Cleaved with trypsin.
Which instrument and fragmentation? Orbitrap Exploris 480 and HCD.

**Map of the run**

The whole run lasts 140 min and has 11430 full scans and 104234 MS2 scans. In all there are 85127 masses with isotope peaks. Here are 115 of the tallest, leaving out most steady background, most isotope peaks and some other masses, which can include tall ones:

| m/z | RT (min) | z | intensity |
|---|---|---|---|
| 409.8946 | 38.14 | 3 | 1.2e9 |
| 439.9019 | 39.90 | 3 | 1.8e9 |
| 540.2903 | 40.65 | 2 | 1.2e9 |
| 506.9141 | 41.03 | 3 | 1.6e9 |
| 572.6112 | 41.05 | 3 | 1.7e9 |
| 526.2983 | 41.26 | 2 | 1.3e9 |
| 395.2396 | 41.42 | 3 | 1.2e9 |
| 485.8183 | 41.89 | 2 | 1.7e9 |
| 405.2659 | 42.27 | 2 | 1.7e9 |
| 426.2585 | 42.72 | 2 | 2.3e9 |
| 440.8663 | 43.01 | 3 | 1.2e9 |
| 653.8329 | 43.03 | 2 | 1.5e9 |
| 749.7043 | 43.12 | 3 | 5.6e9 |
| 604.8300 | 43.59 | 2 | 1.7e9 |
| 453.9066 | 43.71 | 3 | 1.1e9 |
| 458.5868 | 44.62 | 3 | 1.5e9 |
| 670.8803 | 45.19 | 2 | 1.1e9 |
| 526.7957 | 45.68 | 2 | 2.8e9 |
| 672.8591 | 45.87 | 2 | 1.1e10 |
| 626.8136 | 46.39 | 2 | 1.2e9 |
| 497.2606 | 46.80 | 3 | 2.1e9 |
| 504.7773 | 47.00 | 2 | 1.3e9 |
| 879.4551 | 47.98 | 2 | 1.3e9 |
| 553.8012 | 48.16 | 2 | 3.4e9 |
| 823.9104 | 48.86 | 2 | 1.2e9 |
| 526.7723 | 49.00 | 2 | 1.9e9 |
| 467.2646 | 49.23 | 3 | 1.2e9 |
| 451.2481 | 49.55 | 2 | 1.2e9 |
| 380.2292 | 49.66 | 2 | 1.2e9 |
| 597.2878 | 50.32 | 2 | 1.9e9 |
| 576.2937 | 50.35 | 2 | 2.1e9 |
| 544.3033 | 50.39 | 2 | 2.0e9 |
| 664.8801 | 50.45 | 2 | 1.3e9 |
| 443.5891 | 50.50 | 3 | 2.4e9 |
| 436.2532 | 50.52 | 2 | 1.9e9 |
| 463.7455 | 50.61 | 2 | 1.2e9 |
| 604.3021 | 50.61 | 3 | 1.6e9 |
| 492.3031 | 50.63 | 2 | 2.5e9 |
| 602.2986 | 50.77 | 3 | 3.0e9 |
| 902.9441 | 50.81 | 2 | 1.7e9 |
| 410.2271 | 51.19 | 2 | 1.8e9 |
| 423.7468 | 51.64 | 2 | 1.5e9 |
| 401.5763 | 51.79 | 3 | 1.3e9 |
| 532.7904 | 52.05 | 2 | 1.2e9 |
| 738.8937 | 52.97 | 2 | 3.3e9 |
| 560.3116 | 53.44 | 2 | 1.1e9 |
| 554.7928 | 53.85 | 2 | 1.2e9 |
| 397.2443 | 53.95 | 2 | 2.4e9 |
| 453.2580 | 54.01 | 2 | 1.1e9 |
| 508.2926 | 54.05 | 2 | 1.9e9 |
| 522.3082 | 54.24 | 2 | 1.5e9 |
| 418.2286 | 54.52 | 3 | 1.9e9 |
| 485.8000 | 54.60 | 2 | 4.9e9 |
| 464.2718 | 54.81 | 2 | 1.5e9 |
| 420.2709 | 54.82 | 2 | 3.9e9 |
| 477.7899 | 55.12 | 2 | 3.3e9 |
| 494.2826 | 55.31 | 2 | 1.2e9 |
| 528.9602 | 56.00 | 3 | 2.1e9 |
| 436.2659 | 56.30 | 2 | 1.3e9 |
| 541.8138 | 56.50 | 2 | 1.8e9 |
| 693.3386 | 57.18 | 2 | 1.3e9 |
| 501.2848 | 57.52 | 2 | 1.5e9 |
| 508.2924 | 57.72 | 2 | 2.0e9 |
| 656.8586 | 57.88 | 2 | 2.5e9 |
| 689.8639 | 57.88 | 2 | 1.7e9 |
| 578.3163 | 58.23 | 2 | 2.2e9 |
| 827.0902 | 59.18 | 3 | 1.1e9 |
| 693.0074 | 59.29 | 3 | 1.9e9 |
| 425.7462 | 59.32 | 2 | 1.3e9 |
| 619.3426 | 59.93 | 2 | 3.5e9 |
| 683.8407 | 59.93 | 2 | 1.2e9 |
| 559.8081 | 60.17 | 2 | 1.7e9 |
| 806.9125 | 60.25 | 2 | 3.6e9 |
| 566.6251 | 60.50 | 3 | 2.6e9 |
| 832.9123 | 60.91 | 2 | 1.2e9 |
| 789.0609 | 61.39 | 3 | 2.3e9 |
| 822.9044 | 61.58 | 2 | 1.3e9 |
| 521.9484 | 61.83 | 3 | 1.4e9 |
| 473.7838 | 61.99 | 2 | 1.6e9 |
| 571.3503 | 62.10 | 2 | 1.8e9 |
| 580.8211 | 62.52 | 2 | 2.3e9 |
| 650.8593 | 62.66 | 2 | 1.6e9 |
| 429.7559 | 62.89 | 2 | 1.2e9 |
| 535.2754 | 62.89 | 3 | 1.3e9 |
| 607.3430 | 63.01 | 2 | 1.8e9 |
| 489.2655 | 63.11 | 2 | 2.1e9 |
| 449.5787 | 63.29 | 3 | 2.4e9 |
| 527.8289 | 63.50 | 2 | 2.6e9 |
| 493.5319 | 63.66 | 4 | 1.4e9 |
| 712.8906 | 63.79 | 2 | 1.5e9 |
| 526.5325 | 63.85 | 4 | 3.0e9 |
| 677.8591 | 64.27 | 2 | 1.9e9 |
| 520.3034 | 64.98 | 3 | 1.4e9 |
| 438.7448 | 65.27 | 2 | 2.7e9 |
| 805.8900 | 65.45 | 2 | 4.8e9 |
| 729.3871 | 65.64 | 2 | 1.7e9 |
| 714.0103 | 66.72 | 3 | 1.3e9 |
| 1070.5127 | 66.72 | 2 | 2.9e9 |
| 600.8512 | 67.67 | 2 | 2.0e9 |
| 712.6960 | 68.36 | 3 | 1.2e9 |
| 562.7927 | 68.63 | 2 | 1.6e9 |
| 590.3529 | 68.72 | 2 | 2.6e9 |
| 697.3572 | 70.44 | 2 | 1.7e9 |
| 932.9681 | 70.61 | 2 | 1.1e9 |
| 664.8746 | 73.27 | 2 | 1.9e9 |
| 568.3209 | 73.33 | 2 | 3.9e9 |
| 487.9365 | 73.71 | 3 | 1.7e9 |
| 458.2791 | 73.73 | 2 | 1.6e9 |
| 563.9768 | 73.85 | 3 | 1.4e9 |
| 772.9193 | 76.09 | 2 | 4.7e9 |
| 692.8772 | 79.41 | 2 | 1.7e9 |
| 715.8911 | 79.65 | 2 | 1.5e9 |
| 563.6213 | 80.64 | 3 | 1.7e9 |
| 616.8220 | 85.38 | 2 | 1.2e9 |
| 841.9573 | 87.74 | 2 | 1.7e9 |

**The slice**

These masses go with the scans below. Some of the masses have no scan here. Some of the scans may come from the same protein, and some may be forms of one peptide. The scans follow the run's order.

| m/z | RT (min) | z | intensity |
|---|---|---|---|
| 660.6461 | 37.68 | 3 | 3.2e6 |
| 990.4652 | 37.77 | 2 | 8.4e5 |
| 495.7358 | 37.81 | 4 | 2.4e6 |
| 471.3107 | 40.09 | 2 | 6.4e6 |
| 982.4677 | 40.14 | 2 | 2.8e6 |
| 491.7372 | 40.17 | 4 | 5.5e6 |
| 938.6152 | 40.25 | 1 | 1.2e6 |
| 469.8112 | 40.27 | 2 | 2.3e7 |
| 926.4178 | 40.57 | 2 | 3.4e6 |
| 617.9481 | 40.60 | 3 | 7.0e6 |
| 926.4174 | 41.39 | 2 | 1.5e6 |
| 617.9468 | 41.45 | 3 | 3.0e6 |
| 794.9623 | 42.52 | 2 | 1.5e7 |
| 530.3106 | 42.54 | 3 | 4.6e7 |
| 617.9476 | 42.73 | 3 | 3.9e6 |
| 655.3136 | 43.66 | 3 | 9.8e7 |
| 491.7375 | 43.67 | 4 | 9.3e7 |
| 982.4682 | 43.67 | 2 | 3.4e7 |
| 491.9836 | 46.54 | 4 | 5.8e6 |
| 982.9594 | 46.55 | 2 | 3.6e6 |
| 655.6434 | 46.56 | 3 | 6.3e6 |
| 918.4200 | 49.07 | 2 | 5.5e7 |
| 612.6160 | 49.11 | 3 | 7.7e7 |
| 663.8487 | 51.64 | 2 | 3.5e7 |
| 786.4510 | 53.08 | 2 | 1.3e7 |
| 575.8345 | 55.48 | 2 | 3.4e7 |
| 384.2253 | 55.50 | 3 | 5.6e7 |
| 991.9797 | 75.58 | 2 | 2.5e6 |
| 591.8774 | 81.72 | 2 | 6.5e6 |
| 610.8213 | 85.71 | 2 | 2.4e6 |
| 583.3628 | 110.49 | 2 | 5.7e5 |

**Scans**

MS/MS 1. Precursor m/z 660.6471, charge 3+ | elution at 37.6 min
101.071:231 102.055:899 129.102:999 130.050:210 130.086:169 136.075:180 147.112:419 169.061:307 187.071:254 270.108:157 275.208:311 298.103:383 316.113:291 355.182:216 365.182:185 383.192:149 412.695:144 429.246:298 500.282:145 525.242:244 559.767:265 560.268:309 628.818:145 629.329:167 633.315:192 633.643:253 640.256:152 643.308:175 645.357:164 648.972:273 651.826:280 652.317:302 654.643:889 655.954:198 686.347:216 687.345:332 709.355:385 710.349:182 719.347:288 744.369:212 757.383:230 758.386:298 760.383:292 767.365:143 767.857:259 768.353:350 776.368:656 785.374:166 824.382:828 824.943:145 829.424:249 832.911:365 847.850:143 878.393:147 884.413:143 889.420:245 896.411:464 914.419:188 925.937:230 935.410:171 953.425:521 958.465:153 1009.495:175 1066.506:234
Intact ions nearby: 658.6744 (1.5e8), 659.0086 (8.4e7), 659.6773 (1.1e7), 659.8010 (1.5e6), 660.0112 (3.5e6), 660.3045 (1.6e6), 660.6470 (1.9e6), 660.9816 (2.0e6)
Fragment ions: y1 = 147.11, y2 = 275.21, y6 = 709.36, y6^2+ = 355.18, y7 = 824.38, y7^2+ = 412.70, y8 = 953.43, y9 = 1066.51, y12^2+ = 719.35, y13^2+ = 776.37, y14^2+ = 832.91, y16^2+ = 925.94, b2 = 187.07, b3 = 316.11, b8 = 914.42, y1-H2O = 129.10, y1-NH3 = 130.09, y6-CH4SO = 645.36, y7-CH4SO = 760.38, y8-CH4SO = 889.42, y8-H2O = 935.41, y9-NH3^2+ = 525.24, y12-CH4SO^2+ = 687.35, y12-H2O^2+ = 710.35, y13-CH4SO^2+ = 744.37, y13-H2O^2+ = 767.37, y13-NH3^2+ = 767.86, b2-H2O = 169.06, b3-H2O = 298.10, b6-H2O = 640.26, b7-H2O = 768.35, b8-H2O = 896.41, b9-H2O = 1009.50, a1 = 102.06, parent-H2O^3+ = 654.64, imm Q = 101.07
Match: EGELNDKQLEDGM[+15.9949]TEKK
Confidence: near certain, 99%
From: Uncharacterized protein (DWW10_19995, A0A412XW09, Bacteroides intestinalis)
Probable second peptide in the scan: VDM[+15.9949]EAAGEAPANK (2+), giving y4 = 429.25, y5 = 500.28, y6 = 629.33, y7 = 686.35, y8 = 757.38

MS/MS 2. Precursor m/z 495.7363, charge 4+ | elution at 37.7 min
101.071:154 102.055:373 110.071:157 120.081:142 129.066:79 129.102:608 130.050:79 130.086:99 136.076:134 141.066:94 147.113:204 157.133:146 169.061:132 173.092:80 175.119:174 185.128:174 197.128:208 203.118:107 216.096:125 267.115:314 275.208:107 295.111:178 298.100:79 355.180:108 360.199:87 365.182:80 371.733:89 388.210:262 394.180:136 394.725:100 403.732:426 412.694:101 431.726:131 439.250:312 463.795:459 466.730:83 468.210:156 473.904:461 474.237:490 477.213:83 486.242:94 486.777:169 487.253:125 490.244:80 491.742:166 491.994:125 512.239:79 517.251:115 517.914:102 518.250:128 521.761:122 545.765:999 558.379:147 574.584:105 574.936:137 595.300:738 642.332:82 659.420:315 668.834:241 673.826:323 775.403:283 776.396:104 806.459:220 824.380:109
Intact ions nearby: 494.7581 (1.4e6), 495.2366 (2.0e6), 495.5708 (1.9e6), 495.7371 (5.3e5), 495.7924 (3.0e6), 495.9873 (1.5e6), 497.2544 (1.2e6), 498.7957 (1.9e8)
The same neutral mass as scan 1, at another charge and at about the same time. Recurring here: scan 1's y1, y2, y6^2+, y7 and y7^2+.
Fragment ions: y1 = 147.11, y2 = 275.21, y6^2+ = 355.18, y7 = 824.38, y7^2+ = 412.69, y8^2+ = 477.21, y13^3+ = 517.91, y1-H2O = 129.10, y1-NH3 = 130.09, y8-H2O^2+ = 468.21, b2-H2O = 169.06, b3-H2O = 298.10, a1 = 102.06, imm Q = 101.07, y13^3+ isotope = 518.25
Match: EGELNDKQLEDGM[+15.9949]TEKK
Confidence: very likely, 90%
From: Uncharacterized protein (DWW10_19995, A0A412XW09, Bacteroides intestinalis)

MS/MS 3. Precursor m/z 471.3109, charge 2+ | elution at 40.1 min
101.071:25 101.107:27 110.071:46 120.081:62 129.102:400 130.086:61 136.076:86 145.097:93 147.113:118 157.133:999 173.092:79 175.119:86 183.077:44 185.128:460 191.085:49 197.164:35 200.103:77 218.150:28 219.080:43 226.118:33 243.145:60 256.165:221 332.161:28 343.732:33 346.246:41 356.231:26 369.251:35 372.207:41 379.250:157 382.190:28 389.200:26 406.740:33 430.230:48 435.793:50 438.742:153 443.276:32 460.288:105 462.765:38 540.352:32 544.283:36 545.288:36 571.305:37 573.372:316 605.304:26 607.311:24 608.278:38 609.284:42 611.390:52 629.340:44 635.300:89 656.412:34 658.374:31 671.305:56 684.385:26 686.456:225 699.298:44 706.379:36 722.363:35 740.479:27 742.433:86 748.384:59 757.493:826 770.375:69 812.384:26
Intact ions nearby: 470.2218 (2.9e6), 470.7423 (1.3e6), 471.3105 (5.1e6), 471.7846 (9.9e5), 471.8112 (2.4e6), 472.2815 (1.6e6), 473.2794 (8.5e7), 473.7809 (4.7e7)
Fragment ions: y1 = 147.11, y2 = 218.15, y3 = 346.25, y4 = 460.29, y5 = 573.37, y6 = 686.46, y6^2+ = 343.73, y7 = 757.49, y7^2+ = 379.25, y8^2+ = 435.79, b2 = 185.13, b3 = 256.17, b4 = 369.25, y1-H2O = 129.10, y1-NH3 = 130.09, a2 = 157.13, NK internal = 243.15, INK internal = 356.23, imm K = 101.11
Match: AIAIINKAK
Confidence: near certain, 99%
From: Uncharacterized protein (DWW10_19995, A0A412XW09, Bacteroides intestinalis)

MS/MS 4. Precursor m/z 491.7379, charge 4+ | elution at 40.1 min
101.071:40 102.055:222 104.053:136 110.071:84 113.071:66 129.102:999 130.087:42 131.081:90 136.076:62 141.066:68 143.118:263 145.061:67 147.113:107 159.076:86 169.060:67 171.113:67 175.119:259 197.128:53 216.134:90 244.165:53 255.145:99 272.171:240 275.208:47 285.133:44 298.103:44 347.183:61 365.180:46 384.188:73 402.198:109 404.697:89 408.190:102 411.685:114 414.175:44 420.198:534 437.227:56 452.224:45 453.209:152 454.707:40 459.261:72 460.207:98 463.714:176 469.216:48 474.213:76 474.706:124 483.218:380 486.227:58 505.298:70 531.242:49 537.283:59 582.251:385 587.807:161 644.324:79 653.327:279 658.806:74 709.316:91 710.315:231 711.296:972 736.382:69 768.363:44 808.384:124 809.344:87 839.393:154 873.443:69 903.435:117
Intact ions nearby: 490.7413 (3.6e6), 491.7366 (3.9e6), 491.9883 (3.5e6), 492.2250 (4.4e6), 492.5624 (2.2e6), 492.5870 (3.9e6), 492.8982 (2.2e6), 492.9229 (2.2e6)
Relative to scan 2, this peptide measures about 15.99 Da lighter. The peaks in common include scan 2's y1 and y2. Moved by the same mass, divided by the ion's charge: that scan's y6^2+ to 347.18, y7 to 808.38, y7^2+ to 404.70, y8^2+ to 469.22.
Fragment ions: y1 = 147.11, y2 = 275.21, y4 = 505.30, y6^2+ = 347.18, y7 = 808.38, y7^2+ = 404.70, y8^2+ = 469.22, y13^2+ = 768.36, y1-H2O = 129.10, y1-NH3 = 130.09, y8-H2O^2+ = 460.21, b2-H2O = 169.06, b3-H2O = 298.10, a1 = 102.06, a2 = 159.08, imm Q = 101.07, imm M = 104.05
Match: EGELNDKQLEDGMTEKK
Confidence: very likely, 90%
From: Uncharacterized protein (DWW10_19995, A0A412XW09, Bacteroides intestinalis)

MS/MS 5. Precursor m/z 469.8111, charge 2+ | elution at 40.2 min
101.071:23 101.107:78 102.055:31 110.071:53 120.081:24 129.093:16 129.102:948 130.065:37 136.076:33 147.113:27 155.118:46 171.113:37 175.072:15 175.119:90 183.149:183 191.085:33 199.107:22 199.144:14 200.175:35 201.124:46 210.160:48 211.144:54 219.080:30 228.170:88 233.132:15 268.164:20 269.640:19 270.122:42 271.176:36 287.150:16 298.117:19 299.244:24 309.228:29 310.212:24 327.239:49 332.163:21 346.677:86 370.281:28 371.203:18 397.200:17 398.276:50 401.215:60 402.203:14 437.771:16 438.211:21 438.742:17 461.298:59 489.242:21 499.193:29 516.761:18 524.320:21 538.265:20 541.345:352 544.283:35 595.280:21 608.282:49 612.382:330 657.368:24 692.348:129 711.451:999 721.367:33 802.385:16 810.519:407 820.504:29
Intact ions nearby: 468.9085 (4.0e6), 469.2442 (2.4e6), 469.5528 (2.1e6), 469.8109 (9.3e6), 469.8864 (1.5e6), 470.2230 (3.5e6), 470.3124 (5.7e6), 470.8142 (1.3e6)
Fragment ions: y1 = 175.12, y5 = 541.35, y5^2+ = 271.18, y6 = 612.38, y7 = 711.45, y8 = 810.52, b2 = 228.17, b3 = 327.24, b4 = 398.28, y5-NH3 = 524.32, b2-H2O = 210.16, b2-NH3 = 211.14, b3-H2O = 309.23, b3-NH3 = 310.21, a1 = 101.11, a2 = 200.18, a3 = 299.24, a4 = 370.28, parent-NH3^2+ = 461.30, VA internal = 171.11, VV internal = 199.14, VAP internal = 268.16
Match: KVVAPVAVR
Confidence: near certain, 99%
From: SPOR domain-containing protein (DWX27_05085, A0AAQ0RTV2, Bacteroides intestinalis)

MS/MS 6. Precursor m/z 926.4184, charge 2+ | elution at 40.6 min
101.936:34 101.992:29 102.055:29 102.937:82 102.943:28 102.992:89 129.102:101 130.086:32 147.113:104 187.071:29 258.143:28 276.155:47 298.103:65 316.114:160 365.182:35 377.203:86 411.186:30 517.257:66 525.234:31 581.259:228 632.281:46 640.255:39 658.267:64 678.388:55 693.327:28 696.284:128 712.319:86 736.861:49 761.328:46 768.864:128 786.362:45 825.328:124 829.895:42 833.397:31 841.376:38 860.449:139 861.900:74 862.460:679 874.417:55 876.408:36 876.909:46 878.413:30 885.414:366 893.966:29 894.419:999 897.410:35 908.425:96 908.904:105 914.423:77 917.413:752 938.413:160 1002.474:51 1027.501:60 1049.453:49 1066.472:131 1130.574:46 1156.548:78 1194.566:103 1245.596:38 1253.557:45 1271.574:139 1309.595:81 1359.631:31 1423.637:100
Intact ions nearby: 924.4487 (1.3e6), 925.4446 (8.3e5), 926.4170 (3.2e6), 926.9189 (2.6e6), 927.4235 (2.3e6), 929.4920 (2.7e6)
Compared with scan 1, the neutral mass is about 128.10 Da lighter. Recurring here: scan 1's b2, b3, b8 and y1. Moved by the same mass, divided by the ion's charge: that scan's y6 to 581.26 (y5 here), y7 to 696.28 (y6 here), y8 to 825.33 (y7 here), y9 to 938.41 (y8 here), y13^2+ to 712.32 (y12^2+ here).
Fragment ions: y1 = 147.11, y2 = 276.16, y3 = 377.20, y5 = 581.26, y6 = 696.28, y7 = 825.33, y8 = 938.41, y9 = 1066.47, y10 = 1194.57, y11 = 1309.60, y12 = 1423.64, y12^2+ = 712.32, y13^2+ = 768.86, y15^2+ = 861.90, b2 = 187.07, b3 = 316.11, b6 = 658.27, b7 = 786.36, b8 = 914.42, b9 = 1027.50, b10 = 1156.55, b11 = 1271.57, y1-H2O = 129.10, y1-NH3 = 130.09, y2-H2O = 258.14, y7-CH4SO = 761.33, y8-CH4SO = 874.42, y9-CH4SO = 1002.47, y9-NH3 = 1049.45, y10-CH4SO = 1130.57, y11-CH4SO = 1245.60, y12-CH4SO = 1359.63, y13-CH4SO^2+ = 736.86, y15-CH4SO^2+ = 829.90, b3-H2O = 298.10, b4-H2O = 411.19, b5-H2O = 525.23, b6-H2O = 640.26, b11-H2O = 1253.56, a1 = 102.06, parent-CH4SO^2+ = 894.42, parent-H2O^2+ = 917.41
Match: EGELNDKQLEDGM[+15.9949]TEK
Confidence: near certain, 99%
From: Uncharacterized protein (DWW10_19995, A0A412XW09, Bacteroides intestinalis)

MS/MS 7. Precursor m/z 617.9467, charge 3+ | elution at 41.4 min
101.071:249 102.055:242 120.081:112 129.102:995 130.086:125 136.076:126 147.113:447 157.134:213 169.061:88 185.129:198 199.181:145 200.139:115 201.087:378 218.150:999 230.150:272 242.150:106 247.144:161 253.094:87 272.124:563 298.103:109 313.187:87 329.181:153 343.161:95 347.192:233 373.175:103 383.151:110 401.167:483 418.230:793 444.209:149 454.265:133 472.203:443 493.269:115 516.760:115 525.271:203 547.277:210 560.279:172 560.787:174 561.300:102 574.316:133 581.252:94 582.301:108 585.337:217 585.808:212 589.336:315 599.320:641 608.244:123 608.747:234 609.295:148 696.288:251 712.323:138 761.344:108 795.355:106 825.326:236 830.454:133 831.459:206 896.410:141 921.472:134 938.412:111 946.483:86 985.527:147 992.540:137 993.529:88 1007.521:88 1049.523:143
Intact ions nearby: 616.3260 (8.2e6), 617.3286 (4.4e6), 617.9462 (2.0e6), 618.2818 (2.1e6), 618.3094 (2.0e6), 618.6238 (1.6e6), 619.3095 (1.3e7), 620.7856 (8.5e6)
The same neutral mass as scan 6, in a different charge state. Shared peaks include that scan's y1, y5, y6, y7, y8 and y12^2+.
Fragment ions: y1 = 147.11, y5 = 581.25, y6 = 696.29, y7 = 825.33, y8 = 938.41, y12^2+ = 712.32, y1-H2O = 129.10, y1-NH3 = 130.09, b2-H2O = 169.06, b3-H2O = 298.10, b8-H2O = 896.41, a1 = 102.06, imm Q = 101.07
Match: EGELNDKQLEDGM[+15.9949]TEK
Confidence: very likely, 90%
From: Uncharacterized protein (DWW10_19995, A0A412XW09, Bacteroides intestinalis)

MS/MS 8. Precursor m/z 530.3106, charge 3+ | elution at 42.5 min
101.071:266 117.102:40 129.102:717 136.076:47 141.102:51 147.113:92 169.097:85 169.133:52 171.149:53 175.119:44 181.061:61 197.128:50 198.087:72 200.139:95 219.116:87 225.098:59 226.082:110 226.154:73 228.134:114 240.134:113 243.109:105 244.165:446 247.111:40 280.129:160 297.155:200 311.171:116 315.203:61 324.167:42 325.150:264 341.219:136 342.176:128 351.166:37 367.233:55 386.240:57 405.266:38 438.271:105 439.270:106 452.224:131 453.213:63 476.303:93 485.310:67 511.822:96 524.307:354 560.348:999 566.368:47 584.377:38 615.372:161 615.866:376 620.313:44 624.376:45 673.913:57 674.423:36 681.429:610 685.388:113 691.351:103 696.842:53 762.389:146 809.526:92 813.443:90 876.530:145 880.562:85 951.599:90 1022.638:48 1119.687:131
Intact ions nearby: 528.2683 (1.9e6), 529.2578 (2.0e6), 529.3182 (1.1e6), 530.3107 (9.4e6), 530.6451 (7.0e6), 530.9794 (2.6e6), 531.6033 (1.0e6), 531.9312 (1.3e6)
Fragment ions: y1 = 147.11, y2 = 244.17, y3 = 315.20, y4 = 386.24, y5 = 485.31, y6 = 584.38, y7 = 681.43, y7^2+ = 341.22, y8 = 809.53, y8^2+ = 405.27, y9 = 880.56, y10 = 951.60, y10^2+ = 476.30, y11 = 1022.64, y11^2+ = 511.82, y12 = 1119.69, y12^2+ = 560.35, y13^2+ = 624.38, y14^2+ = 673.91, b2 = 243.11, b3 = 342.18, y1-H2O = 129.10, y2-H2O = 226.15, y13-NH3^2+ = 615.87, b2-H2O = 225.10, b2-NH3 = 226.08, b3-H2O = 324.17, b3-NH3 = 325.15, b4-H2O = 452.22, b4-NH3 = 453.21, b6-H2O = 620.31, b7-H2O = 691.35, b8-H2O = 762.39, a1 = 101.07, parent-H2O^3+ = 524.31, PA-CO internal = 141.10, PA internal = 169.10, PV-CO internal = 169.13, PV internal = 197.13, AK internal = 200.14, VQ internal = 228.13, PAA internal = 240.13, QPA internal = 297.16, PAAA internal = 311.17, PVVA internal = 367.23, PVVAA internal = 438.27
Match: QNVQPAAAKPVVAAPK
Confidence: near certain, 99%
From: SPOR domain-containing protein (DWX27_05085, A0AAQ0RTV2, Bacteroides intestinalis)

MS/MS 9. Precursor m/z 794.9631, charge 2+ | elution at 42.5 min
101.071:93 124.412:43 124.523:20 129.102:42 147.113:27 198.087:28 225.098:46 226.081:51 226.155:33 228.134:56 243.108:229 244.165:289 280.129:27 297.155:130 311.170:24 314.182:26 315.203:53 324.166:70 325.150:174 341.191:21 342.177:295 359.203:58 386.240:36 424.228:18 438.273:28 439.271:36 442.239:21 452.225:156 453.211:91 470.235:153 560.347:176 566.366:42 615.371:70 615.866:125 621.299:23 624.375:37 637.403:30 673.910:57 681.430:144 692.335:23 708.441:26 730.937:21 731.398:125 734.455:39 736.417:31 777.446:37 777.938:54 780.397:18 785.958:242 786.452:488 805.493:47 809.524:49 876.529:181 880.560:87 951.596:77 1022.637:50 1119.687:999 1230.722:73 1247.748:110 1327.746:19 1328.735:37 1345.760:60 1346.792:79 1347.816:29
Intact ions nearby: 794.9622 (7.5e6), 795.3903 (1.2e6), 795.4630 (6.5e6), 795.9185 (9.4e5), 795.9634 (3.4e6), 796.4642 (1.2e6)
Same neutral mass as scan 8, in a different charge state and at about the same time. The peaks in common include that scan's y8, y9, y10, y11, y12, y12^2+, y13^2+ and y14^2+.
Fragment ions: y1 = 147.11, y2 = 244.17, y3 = 315.20, y4 = 386.24, y7 = 681.43, y8 = 809.52, y9 = 880.56, y10 = 951.60, y11 = 1022.64, y12 = 1119.69, y12^2+ = 560.35, y13 = 1247.75, y13^2+ = 624.38, y14^2+ = 673.91, y15^2+ = 730.94, b2 = 243.11, b3 = 342.18, b4 = 470.24, b8 = 780.40, b14 = 1345.76, y1-H2O = 129.10, y2-H2O = 226.16, y13-NH3 = 1230.72, y13-NH3^2+ = 615.87, b2-H2O = 225.10, b2-NH3 = 226.08, b3-H2O = 324.17, b3-NH3 = 325.15, b4-H2O = 452.23, b4-NH3 = 453.21, b6-NH3 = 621.30, b7-NH3 = 692.34, b14-H2O = 1327.75, b14-NH3 = 1328.74, a1 = 101.07, a3 = 314.18, a4 = 442.24, parent-H2O^2+ = 785.96, parent-NH3^2+ = 786.45, VQ internal = 228.13, QPA internal = 297.16, PAAA internal = 311.17, PVVAA internal = 438.27
Match: QNVQPAAAKPVVAAPK
Confidence: near certain, 99%
From: SPOR domain-containing protein (DWX27_05085, A0AAQ0RTV2, Bacteroides intestinalis)

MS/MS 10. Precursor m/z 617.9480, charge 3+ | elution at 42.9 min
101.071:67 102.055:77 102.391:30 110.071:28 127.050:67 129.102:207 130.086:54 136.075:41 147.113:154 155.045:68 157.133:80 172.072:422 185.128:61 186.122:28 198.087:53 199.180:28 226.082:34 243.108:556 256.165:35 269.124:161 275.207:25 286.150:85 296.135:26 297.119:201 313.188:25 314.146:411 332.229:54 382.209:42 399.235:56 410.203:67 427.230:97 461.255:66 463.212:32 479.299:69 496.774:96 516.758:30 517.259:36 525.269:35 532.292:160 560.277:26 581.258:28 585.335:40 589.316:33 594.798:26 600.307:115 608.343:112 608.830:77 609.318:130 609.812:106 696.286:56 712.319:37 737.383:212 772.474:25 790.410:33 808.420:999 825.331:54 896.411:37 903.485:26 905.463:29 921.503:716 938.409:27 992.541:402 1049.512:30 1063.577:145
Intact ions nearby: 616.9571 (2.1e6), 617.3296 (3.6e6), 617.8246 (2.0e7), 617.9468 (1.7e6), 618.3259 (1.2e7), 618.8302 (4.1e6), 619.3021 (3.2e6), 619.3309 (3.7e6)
Same neutral mass as scan 6, at another charge, but 2 min later. The peaks in common include scan 6's y1, y5, y6, y7, y8 and y12^2+.
Fragment ions: y1 = 147.11, y5 = 581.26, y6 = 696.29, y7 = 825.33, y8 = 938.41, y12^2+ = 712.32, y1-H2O = 129.10, y1-NH3 = 130.09, y5-CH4SO = 517.26, b8-H2O = 896.41, a1 = 102.06, imm Q = 101.07
Match: EGELNDKQLEDGM[+15.9949]TEK
Confidence: very likely, 90%
From: Uncharacterized protein (DWW10_19995, A0A412XW09, Bacteroides intestinalis)

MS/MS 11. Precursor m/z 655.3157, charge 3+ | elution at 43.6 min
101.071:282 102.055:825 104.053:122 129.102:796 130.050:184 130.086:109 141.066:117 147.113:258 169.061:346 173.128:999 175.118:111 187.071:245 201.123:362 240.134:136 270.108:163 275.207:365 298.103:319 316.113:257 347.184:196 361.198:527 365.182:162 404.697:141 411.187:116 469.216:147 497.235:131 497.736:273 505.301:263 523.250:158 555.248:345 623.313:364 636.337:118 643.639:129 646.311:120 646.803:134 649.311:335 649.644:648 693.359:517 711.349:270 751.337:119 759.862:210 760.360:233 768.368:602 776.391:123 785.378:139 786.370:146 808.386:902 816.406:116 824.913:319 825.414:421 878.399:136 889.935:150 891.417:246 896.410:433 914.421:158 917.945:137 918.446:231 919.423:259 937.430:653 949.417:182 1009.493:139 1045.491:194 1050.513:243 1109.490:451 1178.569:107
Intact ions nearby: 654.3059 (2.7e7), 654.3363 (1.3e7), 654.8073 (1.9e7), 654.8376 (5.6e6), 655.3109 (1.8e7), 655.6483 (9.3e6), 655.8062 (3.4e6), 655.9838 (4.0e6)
The same neutral mass as scan 4, in a different charge state, but 3 min later. Recurring here: scan 4's y1, y2, y4, y6^2+, y7, y7^2+, y8^2+ and y13^2+.
Fragment ions: y1 = 147.11, y2 = 275.21, y4 = 505.30, y5 = 636.34, y6 = 693.36, y6^2+ = 347.18, y7 = 808.39, y7^2+ = 404.70, y8 = 937.43, y8^2+ = 469.22, y9 = 1050.51, y10 = 1178.57, y12^2+ = 711.35, y13^2+ = 768.37, y14^2+ = 824.91, y16^2+ = 917.95, b2 = 187.07, b3 = 316.11, b8 = 914.42, y1-H2O = 129.10, y1-NH3 = 130.09, y8-H2O = 919.42, y13-NH3^2+ = 759.86, y14-NH3^2+ = 816.41, b2-H2O = 169.06, b3-H2O = 298.10, b4-H2O = 411.19, b8-H2O = 896.41, b9-H2O = 1009.49, a1 = 102.06, parent-H2O^3+ = 649.31, parent-NH3^3+ = 649.64, imm Q = 101.07, imm M = 104.05, y13-NH3^2+ isotope = 760.36, y14^2+ isotope = 825.41, y16^2+ isotope = 918.45
Match: EGELNDKQLEDGMTEKK
Confidence: near certain, 99%
From: Uncharacterized protein (DWW10_19995, A0A412XW09, Bacteroides intestinalis)

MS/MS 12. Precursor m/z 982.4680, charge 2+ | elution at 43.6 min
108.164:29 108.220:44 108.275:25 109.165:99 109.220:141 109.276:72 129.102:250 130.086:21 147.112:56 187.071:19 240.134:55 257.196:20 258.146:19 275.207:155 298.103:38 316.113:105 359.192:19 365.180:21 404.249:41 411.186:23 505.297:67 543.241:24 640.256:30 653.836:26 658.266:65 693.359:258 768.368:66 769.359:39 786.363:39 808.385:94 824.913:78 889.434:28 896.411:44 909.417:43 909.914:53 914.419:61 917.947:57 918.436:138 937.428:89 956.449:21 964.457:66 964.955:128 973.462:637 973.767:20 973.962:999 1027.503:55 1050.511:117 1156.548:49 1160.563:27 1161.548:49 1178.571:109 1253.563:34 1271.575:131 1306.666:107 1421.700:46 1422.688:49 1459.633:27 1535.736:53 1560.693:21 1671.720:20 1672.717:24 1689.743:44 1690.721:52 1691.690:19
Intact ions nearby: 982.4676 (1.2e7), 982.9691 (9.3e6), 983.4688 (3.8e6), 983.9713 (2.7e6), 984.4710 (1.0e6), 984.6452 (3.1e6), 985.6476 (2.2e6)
Same neutral mass as scan 4, at another charge, but 4 min later. The peaks in common include that scan's y1, y2, y4, y7 and y13^2+.
Fragment ions: y1 = 147.11, y2 = 275.21, y3 = 404.25, y4 = 505.30, y6 = 693.36, y7 = 808.39, y8 = 937.43, y9 = 1050.51, y10 = 1178.57, y11 = 1306.67, y11^2+ = 653.84, y12 = 1421.70, y13 = 1535.74, y13^2+ = 768.37, y14^2+ = 824.91, y15^2+ = 889.43, y16^2+ = 917.95, b2 = 187.07, b3 = 316.11, b5 = 543.24, b6 = 658.27, b7 = 786.36, b8 = 914.42, b9 = 1027.50, b10 = 1156.55, b11 = 1271.58, b13 = 1459.63, b14 = 1560.69, b16^2+ = 909.42, y1-H2O = 129.10, y1-NH3 = 130.09, y2-H2O = 257.20, y10-H2O = 1160.56, y10-NH3 = 1161.55, b3-H2O = 298.10, b4-H2O = 411.19, b6-H2O = 640.26, b8-H2O = 896.41, b11-H2O = 1253.56, b15-H2O = 1671.72, parent-H2O^2+ = 973.46, parent-NH3^2+ = 973.96, EK-H2O internal = 240.13, EK internal = 258.15, TEK internal = 359.19, b16^2+ isotope = 909.91, b15-H2O isotope = 1672.72
Match: EGELNDKQLEDGMTEKK
Confidence: near certain, 99%
From: Uncharacterized protein (DWW10_19995, A0A412XW09, Bacteroides intestinalis)

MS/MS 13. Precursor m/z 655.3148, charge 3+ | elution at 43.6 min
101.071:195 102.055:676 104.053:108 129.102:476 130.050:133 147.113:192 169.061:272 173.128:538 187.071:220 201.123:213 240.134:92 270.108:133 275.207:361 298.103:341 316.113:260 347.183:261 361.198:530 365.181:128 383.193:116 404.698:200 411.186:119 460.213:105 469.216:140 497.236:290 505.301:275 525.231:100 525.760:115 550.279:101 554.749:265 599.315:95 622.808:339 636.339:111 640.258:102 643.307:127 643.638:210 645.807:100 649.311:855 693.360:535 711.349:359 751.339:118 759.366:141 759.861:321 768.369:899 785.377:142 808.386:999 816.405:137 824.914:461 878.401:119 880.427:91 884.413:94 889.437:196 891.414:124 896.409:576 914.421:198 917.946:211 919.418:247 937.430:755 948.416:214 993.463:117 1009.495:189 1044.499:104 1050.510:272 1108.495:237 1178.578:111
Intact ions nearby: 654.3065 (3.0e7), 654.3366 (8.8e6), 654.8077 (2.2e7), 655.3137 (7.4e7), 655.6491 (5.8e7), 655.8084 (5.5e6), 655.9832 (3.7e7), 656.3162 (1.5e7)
The same neutral mass as scan 4, at another charge, but 4 min later. Recurring here: scan 4's y1, y2, y4, y6^2+, y7, y7^2+, y8^2+ and y13^2+.
Fragment ions: y1 = 147.11, y2 = 275.21, y4 = 505.30, y5 = 636.34, y6 = 693.36, y6^2+ = 347.18, y7 = 808.39, y7^2+ = 404.70, y8 = 937.43, y8^2+ = 469.22, y9 = 1050.51, y9^2+ = 525.76, y10 = 1178.58, y12^2+ = 711.35, y13^2+ = 768.37, y14^2+ = 824.91, y14^3+ = 550.28, y15^2+ = 889.44, y16^2+ = 917.95, b2 = 187.07, b3 = 316.11, b8 = 914.42, y1-H2O = 129.10, y8-H2O = 919.42, y8-H2O^2+ = 460.21, y13-H2O^2+ = 759.37, y13-NH3^2+ = 759.86, y14-NH3^2+ = 816.41, y15-H2O^2+ = 880.43, b2-H2O = 169.06, b3-H2O = 298.10, b4-H2O = 411.19, b5-H2O = 525.23, b6-H2O = 640.26, b8-H2O = 896.41, b9-H2O = 1009.50, a1 = 102.06, parent-H2O^3+ = 649.31, imm Q = 101.07, imm M = 104.05
Match: EGELNDKQLEDGMTEKK
Confidence: near certain, 99%
From: Uncharacterized protein (DWW10_19995, A0A412XW09, Bacteroides intestinalis)

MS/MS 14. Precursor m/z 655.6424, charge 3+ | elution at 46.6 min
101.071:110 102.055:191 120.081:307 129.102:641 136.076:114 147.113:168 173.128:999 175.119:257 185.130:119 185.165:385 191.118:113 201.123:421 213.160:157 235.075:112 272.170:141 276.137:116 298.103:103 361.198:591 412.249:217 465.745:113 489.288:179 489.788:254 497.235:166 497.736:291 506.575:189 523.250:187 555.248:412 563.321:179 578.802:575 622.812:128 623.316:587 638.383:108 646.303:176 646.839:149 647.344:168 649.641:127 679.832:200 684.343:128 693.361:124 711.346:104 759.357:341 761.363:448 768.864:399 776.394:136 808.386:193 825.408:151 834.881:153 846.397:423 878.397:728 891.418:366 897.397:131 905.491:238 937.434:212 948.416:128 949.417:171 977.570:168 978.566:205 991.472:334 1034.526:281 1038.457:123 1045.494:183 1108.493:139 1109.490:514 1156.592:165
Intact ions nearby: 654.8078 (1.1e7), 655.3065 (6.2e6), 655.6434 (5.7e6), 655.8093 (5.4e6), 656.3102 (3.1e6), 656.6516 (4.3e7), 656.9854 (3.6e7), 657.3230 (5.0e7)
Against scan 11, the neutral mass is about 0.98 Da heavier. The peaks in common include scan 11's y1, y6, y7, y8 and y12^2+. Moved by the same mass, divided by the ion's charge: that scan's y13^2+ to 768.86, y14^2+ to 825.41.
Fragment ions: y1 = 147.11, y6 = 693.36, y7 = 808.39, y8 = 937.43, y12^2+ = 711.35, y13^2+ = 768.86, y14^2+ = 825.41, y1-H2O = 129.10, b3-H2O = 298.10, b8-H2O = 897.40, a1 = 102.06, parent-H2O^3+ = 649.64, imm Q = 101.07
Match: EGELN[+0.9840]DKQLEDGMTEKK
Confidence: very likely, 90%
From: Uncharacterized protein (DWW10_19995, A0A412XW09, Bacteroides intestinalis)

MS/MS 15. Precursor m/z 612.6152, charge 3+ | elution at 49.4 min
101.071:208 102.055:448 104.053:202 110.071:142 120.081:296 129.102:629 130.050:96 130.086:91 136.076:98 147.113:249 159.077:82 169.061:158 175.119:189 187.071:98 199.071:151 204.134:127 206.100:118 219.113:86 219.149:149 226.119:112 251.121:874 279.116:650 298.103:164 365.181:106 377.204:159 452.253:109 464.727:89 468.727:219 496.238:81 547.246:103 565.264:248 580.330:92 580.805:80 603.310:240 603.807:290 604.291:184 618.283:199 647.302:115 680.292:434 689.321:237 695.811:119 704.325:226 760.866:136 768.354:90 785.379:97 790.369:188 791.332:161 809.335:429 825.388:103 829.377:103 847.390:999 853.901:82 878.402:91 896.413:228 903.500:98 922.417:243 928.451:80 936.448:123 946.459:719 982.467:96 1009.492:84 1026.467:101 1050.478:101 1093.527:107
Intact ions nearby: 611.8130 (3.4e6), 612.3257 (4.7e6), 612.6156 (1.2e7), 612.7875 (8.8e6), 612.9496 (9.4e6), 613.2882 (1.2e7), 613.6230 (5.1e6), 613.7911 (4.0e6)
Against scan 7, the neutral mass is about 15.99 Da lighter. Shared peaks include that scan's y1. Moved by the same mass, divided by the ion's charge: scan 7's y5 to 565.26, y6 to 680.29, y7 to 809.34, y8 to 922.42, y12^2+ to 704.33.
Fragment ions: y1 = 147.11, y3 = 377.20, y5 = 565.26, y6 = 680.29, y7 = 809.34, y8 = 922.42, y9 = 1050.48, y11^2+ = 647.30, y12^2+ = 704.33, y13^2+ = 760.87, y14^2+ = 825.39, y15^2+ = 853.90, b2 = 187.07, y1-H2O = 129.10, y1-NH3 = 130.09, y12-NH3^2+ = 695.81, b2-H2O = 169.06, b3-H2O = 298.10, b7-H2O = 768.35, b8-H2O = 896.41, b9-H2O = 1009.49, a1 = 102.06, a2 = 159.08, imm Q = 101.07, imm M = 104.05
Match: EGELNDKQLEDGMTEK
Confidence: near certain, 99%
From: Uncharacterized protein (DWW10_19995, A0A412XW09, Bacteroides intestinalis)
Probable second peptide in the scan: MFVGTAAQEDR (2+), giving y1 = 175.12, b2 = 279.12, y4 = 547.25, y5 = 618.28, y6 = 689.32, y7 = 790.37, y8 = 847.39, y9 = 946.46, y10 = 1093.53

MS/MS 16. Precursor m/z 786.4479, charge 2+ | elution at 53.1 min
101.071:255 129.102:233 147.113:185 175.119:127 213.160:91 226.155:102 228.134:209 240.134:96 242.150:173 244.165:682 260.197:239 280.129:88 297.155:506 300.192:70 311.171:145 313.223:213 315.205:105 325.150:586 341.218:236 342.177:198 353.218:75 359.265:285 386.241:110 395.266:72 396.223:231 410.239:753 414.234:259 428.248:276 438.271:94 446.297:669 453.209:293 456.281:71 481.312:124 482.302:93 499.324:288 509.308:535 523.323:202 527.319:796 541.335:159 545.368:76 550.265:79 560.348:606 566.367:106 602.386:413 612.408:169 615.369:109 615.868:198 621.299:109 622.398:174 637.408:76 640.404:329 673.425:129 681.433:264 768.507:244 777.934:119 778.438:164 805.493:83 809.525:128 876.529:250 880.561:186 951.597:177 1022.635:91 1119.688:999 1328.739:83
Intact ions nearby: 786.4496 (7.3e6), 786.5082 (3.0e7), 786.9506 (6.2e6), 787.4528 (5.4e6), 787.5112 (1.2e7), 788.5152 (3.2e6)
Compared with scan 8, the neutral mass is about 17.03 Da lighter. Shared peaks include that scan's y4, y7, y8, y9, y10, y11, y12 and y12^2+. Shifted by that mass: scan 8's b3 to 325.15.
Fragment ions: y1 = 147.11, y2 = 244.17, y3 = 315.21, y4 = 386.24, y7 = 681.43, y8 = 809.53, y9 = 880.56, y10 = 951.60, y11 = 1022.64, y12 = 1119.69, y12^2+ = 560.35, b3 = 325.15, b4 = 453.21, b5 = 550.27, b6 = 621.30, b14 = 1328.74, y1-H2O = 129.10, y2-H2O = 226.16, y13-NH3^2+ = 615.87, a3 = 297.16, parent-NH3^2+ = 777.93, PAA internal = 240.13, VAA internal = 242.15, PAAA internal = 311.17, VVAA internal = 341.22, NVQ internal = 342.18, VQPA internal = 396.22, PVVAA internal = 438.27, imm Q = 101.07, parent-NH3^2+ isotope = 778.44
Match: [-17.0265]-QNVQPAAAKPVVAAPK
Confidence: near certain, 99%
From: SPOR domain-containing protein (DWX27_05085, A0AAQ0RTV2, Bacteroides intestinalis)

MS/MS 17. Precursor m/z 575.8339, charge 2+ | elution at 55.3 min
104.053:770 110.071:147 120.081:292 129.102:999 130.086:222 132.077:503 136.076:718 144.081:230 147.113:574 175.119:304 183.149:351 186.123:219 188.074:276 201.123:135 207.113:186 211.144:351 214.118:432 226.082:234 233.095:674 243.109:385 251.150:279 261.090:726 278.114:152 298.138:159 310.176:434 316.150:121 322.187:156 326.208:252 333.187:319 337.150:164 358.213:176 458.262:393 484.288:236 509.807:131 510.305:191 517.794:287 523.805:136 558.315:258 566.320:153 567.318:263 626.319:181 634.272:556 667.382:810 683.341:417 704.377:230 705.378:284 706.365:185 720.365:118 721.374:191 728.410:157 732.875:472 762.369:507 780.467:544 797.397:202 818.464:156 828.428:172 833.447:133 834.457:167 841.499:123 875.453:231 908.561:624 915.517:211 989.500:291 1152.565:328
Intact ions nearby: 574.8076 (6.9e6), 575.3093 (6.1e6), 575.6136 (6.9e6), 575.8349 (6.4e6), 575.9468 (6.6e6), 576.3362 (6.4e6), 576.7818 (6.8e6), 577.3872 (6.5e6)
Fragment ions: y1 = 147.11, y2 = 310.18, y5 = 667.38, y6 = 780.47, y7 = 908.56, b2 = 243.11, b4 = 484.29, b6 = 728.41, b7 = 841.50, y1-H2O = 129.10, y1-NH3 = 130.09, y8-NH3^2+ = 510.31, b2-NH3 = 226.08, parent-NH3^2+ = 567.32, LPF internal = 358.21, imm F = 120.08, imm Y = 136.08
Match: NQKLPFIYK
Confidence: near certain, 99%
From: Uncharacterized protein (DWW10_19995, A0A412XW09, Bacteroides intestinalis)
Probable second peptide in the scan: MEVNVYNIKGEDTGR (3+), giving y1 = 175.12, b2 = 261.09, y3 = 333.19, y7 = 762.37, y8 = 875.45, y9 = 989.50, y10 = 1152.57

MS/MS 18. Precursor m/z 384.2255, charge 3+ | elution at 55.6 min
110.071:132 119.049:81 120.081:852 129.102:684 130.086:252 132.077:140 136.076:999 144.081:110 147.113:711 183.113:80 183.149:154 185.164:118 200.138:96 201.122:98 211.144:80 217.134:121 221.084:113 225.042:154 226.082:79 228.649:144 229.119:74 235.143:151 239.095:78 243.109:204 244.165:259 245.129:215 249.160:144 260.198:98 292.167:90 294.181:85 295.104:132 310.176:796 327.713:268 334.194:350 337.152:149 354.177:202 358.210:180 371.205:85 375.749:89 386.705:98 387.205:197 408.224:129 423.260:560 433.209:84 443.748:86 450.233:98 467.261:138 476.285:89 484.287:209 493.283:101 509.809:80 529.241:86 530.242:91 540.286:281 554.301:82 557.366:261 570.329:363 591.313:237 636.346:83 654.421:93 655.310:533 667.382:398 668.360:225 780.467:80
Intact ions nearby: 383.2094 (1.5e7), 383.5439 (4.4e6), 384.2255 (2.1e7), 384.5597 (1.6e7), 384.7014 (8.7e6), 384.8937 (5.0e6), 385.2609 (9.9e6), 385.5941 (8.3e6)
Same neutral mass as scan 17, in a different charge state and at about the same time. Shared peaks include that scan's b2, b4, y1, y2, y5 and y6.
Fragment ions: y1 = 147.11, y2 = 310.18, y3 = 423.26, y4 = 570.33, y5 = 667.38, y5^2+ = 334.19, y6 = 780.47, b2 = 243.11, b3 = 371.21, b4 = 484.29, y1-H2O = 129.10, y1-NH3 = 130.09, y2-H2O = 292.17, b2-NH3 = 226.08, b3-NH3 = 354.18, b4-NH3 = 467.26, LP-CO internal = 183.15, LP internal = 211.14, PF-CO internal = 217.13, PF internal = 245.13, LPF internal = 358.21, imm F = 120.08, imm Y = 136.08
Match: NQKLPFIYK
Confidence: near certain, 99%
From: Uncharacterized protein (DWW10_19995, A0A412XW09, Bacteroides intestinalis)

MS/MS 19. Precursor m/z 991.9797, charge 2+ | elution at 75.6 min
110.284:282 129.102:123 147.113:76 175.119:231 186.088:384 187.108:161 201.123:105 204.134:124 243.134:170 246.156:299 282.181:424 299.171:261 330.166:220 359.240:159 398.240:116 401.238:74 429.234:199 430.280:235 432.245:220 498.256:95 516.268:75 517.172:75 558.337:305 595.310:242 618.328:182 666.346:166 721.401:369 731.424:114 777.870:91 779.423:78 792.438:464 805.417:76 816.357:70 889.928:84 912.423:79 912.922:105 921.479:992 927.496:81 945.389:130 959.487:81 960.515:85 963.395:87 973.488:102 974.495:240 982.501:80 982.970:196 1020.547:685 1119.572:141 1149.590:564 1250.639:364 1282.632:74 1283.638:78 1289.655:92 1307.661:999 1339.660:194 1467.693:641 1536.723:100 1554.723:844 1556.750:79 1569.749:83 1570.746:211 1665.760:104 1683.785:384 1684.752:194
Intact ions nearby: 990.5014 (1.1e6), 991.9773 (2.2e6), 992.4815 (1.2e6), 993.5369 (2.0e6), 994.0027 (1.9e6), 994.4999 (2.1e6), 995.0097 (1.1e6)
Fragment ions: y1 = 175.12, y2 = 246.16, y3 = 359.24, y4 = 430.28, y5 = 558.34, y6 = 721.40, y7 = 792.44, y8 = 921.48, y9 = 1020.55, y10 = 1149.59, y11 = 1250.64, y12 = 1307.66, y13 = 1467.69, y14 = 1554.72, y14^2+ = 777.87, b2 = 187.11, b4 = 429.23, b5 = 516.27, y12-H2O = 1289.66, y14-H2O = 1536.72, y15-H2O = 1665.76, y16-H2O^2+ = 889.93, b3-H2O = 282.18, b5-H2O = 498.26, b8-H2O = 816.36, a4 = 401.24, parent-H2O^2+ = 982.97, SI internal = 201.12, IE internal = 243.13, SIE internal = 330.17
Match: VSIESC[+57.0215]GTEVEAYQALAR
Confidence: near certain, 99%
From: SPOR domain-containing protein (DWX27_05085, A0AAQ0RTV2, Bacteroides intestinalis)

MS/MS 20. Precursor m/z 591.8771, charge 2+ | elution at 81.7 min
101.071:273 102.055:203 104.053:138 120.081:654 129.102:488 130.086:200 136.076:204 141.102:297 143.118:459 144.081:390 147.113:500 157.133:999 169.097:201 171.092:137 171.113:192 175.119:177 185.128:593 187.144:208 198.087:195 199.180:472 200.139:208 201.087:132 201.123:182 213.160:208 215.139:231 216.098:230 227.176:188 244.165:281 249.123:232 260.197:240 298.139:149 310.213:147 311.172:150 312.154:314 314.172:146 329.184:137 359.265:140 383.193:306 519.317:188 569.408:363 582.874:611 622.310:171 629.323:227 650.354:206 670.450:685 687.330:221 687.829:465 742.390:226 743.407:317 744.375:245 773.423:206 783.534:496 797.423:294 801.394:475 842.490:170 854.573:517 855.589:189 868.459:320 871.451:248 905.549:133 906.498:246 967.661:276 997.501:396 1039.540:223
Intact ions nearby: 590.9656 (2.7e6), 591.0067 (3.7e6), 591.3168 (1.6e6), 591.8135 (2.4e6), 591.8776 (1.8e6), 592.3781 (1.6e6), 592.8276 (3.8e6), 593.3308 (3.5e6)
Fragment ions: y1 = 147.11, y2 = 260.20, y3 = 359.27, y5 = 569.41, y6 = 670.45, y7 = 783.53, y8 = 854.57, y9 = 967.66, b2 = 216.10, b3 = 329.18, y1-H2O = 129.10, y1-NH3 = 130.09, b2-H2O = 198.09, b3-H2O = 311.17, b3-NH3 = 312.15, b4-NH3 = 383.19, b9-H2O = 905.55, a1 = 101.07, parent-H2O^2+ = 582.87, PIV internal = 310.21
Match: QSLAITPIVLK
Confidence: near certain, 99%
From: SPOR domain-containing protein (DWX27_05085, A0AAQ0RTV2, Bacteroides intestinalis)
Probable second peptide in the scan: ALEAFMASITK (2+), giving b2 = 185.13, b3 = 314.17, y5 = 519.32, y6 = 650.35, y7 = 797.42, y8 = 868.46, y9 = 997.50

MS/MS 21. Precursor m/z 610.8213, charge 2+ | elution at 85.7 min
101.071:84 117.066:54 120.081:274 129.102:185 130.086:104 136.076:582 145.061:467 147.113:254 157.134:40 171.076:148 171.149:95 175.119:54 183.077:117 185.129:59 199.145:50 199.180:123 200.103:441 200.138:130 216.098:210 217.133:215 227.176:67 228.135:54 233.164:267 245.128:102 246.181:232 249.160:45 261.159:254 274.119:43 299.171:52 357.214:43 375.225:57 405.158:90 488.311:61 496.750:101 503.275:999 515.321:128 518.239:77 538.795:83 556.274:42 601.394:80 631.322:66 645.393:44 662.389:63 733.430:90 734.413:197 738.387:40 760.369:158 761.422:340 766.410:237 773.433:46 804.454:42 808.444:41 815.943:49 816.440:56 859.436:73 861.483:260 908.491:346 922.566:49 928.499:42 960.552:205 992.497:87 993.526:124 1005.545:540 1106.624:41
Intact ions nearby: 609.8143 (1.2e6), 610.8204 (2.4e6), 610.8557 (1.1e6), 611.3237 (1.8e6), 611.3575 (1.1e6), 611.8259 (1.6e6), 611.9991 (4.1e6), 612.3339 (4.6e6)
Fragment ions: y1 = 147.11, y2 = 246.18, y3 = 375.23, y4 = 488.31, y5 = 601.39, y6 = 761.42, y7 = 908.49, y8 = 1005.55, y8^2+ = 503.28, y9^2+ = 538.80, b2 = 145.06, b3 = 216.10, y1-H2O = 129.10, y1-NH3 = 130.09, y3-H2O = 357.21, a2 = 117.07, LL-CO internal = 199.18, PF-CO internal = 217.13, LL internal = 227.18, PF internal = 245.13, PFC[+57.0215] internal = 405.16, PFC[+57.0215]L internal = 518.24, PFC[+57.0215]LLE internal = 760.37, imm F = 120.08
Match: SGAPFC[+57.0215]LLEVK
Confidence: near certain, 99%
From: Uncharacterized protein (DWW10_19995, A0A412XW09, Bacteroides intestinalis)
Probable second peptide in the scan: IFVGAAFPATVK (2+), giving b2 = 261.16, y5 = 515.32, y6 = 662.39, y7 = 733.43, y9 = 861.48, y10 = 960.55

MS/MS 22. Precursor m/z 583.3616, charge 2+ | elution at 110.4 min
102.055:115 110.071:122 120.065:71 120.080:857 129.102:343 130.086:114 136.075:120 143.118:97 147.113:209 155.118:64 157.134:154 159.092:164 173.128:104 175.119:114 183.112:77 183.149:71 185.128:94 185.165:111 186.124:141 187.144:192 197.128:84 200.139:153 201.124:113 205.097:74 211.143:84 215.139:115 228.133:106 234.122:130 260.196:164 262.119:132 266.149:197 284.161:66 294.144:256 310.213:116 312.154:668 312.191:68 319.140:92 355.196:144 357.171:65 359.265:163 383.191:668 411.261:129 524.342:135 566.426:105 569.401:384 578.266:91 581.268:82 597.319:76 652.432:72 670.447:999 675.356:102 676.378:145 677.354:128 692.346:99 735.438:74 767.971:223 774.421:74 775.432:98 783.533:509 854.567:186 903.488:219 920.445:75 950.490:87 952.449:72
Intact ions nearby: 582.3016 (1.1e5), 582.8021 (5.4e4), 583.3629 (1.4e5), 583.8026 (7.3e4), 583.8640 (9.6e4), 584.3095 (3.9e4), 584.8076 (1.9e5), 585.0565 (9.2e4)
Relative to scan 20, the neutral mass is about 17.03 Da lighter. Recurring here: that scan's y1, y2, y3, y5, y6, y7 and y8. Shifted by that mass: scan 20's b3 to 312.15.
Fragment ions: y1 = 147.11, y2 = 260.20, y3 = 359.27, y5 = 569.40, y6 = 670.45, y7 = 783.53, y8 = 854.57, b3 = 312.15, b4 = 383.19, b6 = 597.32, y1-H2O = 129.10, y1-NH3 = 130.09, y6-H2O = 652.43, b3-H2O = 294.14, b7-NH3 = 677.35, a3 = 284.16, a4 = 355.20, LA-CO internal = 157.13, SL-CO internal = 173.13, SL-H2O internal = 183.11, PI-CO internal = 183.15, LA internal = 185.13, IT-CO internal = 187.14, IT-H2O internal = 197.13, SL internal = 201.12, PI internal = 211.14, IT internal = 215.14, PIV internal = 310.21, ITP internal = 312.19, TPIV internal = 411.26
Match: [-17.0265]-QSLAITPIVLK
Confidence: near certain, 99%
From: SPOR domain-containing protein (DWX27_05085, A0AAQ0RTV2, Bacteroides intestinalis)

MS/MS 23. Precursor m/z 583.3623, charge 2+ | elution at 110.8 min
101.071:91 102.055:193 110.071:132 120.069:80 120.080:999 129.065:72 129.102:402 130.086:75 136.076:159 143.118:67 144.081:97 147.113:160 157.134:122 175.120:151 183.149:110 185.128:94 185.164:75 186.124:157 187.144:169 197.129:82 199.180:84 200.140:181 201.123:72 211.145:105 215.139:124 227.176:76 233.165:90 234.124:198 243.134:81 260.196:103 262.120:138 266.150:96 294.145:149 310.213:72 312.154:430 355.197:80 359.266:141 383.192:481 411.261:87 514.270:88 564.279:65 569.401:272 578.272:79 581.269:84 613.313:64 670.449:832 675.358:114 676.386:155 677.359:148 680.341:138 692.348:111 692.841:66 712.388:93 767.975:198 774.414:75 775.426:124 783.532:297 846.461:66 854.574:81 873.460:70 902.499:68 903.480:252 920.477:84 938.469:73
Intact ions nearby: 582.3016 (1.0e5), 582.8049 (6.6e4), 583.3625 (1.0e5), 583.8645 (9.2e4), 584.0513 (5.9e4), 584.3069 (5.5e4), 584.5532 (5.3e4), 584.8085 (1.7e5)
Same precursor as scan 22 and at about the same time. Shared peaks include that scan's b4, y1, y2, y3, y5, y6, y7 and y8.
Fragment ions: y1 = 147.11, y2 = 260.20, y3 = 359.27, y5 = 569.40, y6 = 670.45, y7 = 783.53, y8 = 854.57, b3 = 312.15, b4 = 383.19, y1-H2O = 129.10, y1-NH3 = 130.09, b3-H2O = 294.15, b7-NH3 = 677.36, a4 = 355.20, PIV internal = 310.21, TPIV internal = 411.26, imm Q = 101.07
Match: [-17.0265]-QSLAITPIVLK
Confidence: near certain, 99%
From: SPOR domain-containing protein (DWX27_05085, A0AAQ0RTV2, Bacteroides intestinalis)

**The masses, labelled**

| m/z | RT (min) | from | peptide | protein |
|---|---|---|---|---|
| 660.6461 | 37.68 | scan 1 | EGELNDKQLEDGM[+15.9949]TEKK | Uncharacterized protein (A0A412XW09) |
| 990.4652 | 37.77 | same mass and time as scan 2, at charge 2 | EGELNDKQLEDGM[+15.9949]TEKK | Uncharacterized protein (A0A412XW09) |
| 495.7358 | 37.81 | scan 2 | EGELNDKQLEDGM[+15.9949]TEKK | Uncharacterized protein (A0A412XW09) |
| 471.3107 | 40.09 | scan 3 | AIAIINKAK | Uncharacterized protein (A0A412XW09) |
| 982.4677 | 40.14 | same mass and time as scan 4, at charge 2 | EGELNDKQLEDGMTEKK | Uncharacterized protein (A0A412XW09) |
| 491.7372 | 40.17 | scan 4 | EGELNDKQLEDGMTEKK | Uncharacterized protein (A0A412XW09) |
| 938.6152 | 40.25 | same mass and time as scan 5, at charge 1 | KVVAPVAVR | SPOR domain-containing protein (A0AAQ0RTV2) |
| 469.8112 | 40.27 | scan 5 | KVVAPVAVR | SPOR domain-containing protein (A0AAQ0RTV2) |
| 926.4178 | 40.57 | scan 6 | EGELNDKQLEDGM[+15.9949]TEK | Uncharacterized protein (A0A412XW09) |
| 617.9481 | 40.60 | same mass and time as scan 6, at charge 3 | EGELNDKQLEDGM[+15.9949]TEK | Uncharacterized protein (A0A412XW09) |
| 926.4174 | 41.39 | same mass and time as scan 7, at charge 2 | EGELNDKQLEDGM[+15.9949]TEK | Uncharacterized protein (A0A412XW09) |
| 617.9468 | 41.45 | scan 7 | EGELNDKQLEDGM[+15.9949]TEK | Uncharacterized protein (A0A412XW09) |
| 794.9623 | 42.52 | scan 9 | QNVQPAAAKPVVAAPK | SPOR domain-containing protein (A0AAQ0RTV2) |
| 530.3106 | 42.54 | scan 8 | QNVQPAAAKPVVAAPK | SPOR domain-containing protein (A0AAQ0RTV2) |
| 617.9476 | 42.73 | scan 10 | EGELNDKQLEDGM[+15.9949]TEK | Uncharacterized protein (A0A412XW09) |
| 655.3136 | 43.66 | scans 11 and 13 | EGELNDKQLEDGMTEKK | Uncharacterized protein (A0A412XW09) |
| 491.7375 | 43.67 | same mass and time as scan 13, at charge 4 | EGELNDKQLEDGMTEKK | Uncharacterized protein (A0A412XW09) |
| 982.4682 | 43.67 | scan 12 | EGELNDKQLEDGMTEKK | Uncharacterized protein (A0A412XW09) |
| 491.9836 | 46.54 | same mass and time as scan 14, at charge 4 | EGELN[+0.9840]DKQLEDGMTEKK | Uncharacterized protein (A0A412XW09) |
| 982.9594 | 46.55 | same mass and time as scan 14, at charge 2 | EGELN[+0.9840]DKQLEDGMTEKK | Uncharacterized protein (A0A412XW09) |
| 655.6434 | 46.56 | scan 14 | EGELN[+0.9840]DKQLEDGMTEKK | Uncharacterized protein (A0A412XW09) |
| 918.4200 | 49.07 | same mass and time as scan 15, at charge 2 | EGELNDKQLEDGMTEK | Uncharacterized protein (A0A412XW09) |
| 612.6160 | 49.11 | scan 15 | EGELNDKQLEDGMTEK | Uncharacterized protein (A0A412XW09) |
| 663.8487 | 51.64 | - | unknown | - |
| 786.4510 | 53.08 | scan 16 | [-17.0265]-QNVQPAAAKPVVAAPK | SPOR domain-containing protein (A0AAQ0RTV2) |
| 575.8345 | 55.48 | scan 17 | NQKLPFIYK | Uncharacterized protein (A0A412XW09) |
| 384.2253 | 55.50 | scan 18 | NQKLPFIYK | Uncharacterized protein (A0A412XW09) |
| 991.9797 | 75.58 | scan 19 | VSIESC[+57.0215]GTEVEAYQALAR | SPOR domain-containing protein (A0AAQ0RTV2) |
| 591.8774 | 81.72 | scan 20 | QSLAITPIVLK | SPOR domain-containing protein (A0AAQ0RTV2) |
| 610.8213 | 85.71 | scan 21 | SGAPFC[+57.0215]LLEVK | Uncharacterized protein (A0A412XW09) |
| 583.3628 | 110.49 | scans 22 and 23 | [-17.0265]-QSLAITPIVLK | SPOR domain-containing protein (A0AAQ0RTV2) |

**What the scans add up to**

- Scans 1, 2, 3, 4, 6, 7, 10, 11, 12, 13, 14, 15, 17, 18 and 21: 5 peptides of Uncharacterized protein (DWW10_19995, A0A412XW09, Bacteroides intestinalis). These scans cover residues 76-110 and 171-181 of its 228 residues.
- Scans 5, 8, 9, 16, 19, 20, 22 and 23: 4 peptides of SPOR domain-containing protein (DWX27_05085, A0AAQ0RTV2, Bacteroides intestinalis). These scans cover residues 220-230, 248-256, 289-304 and 346-363 of its 378 residues.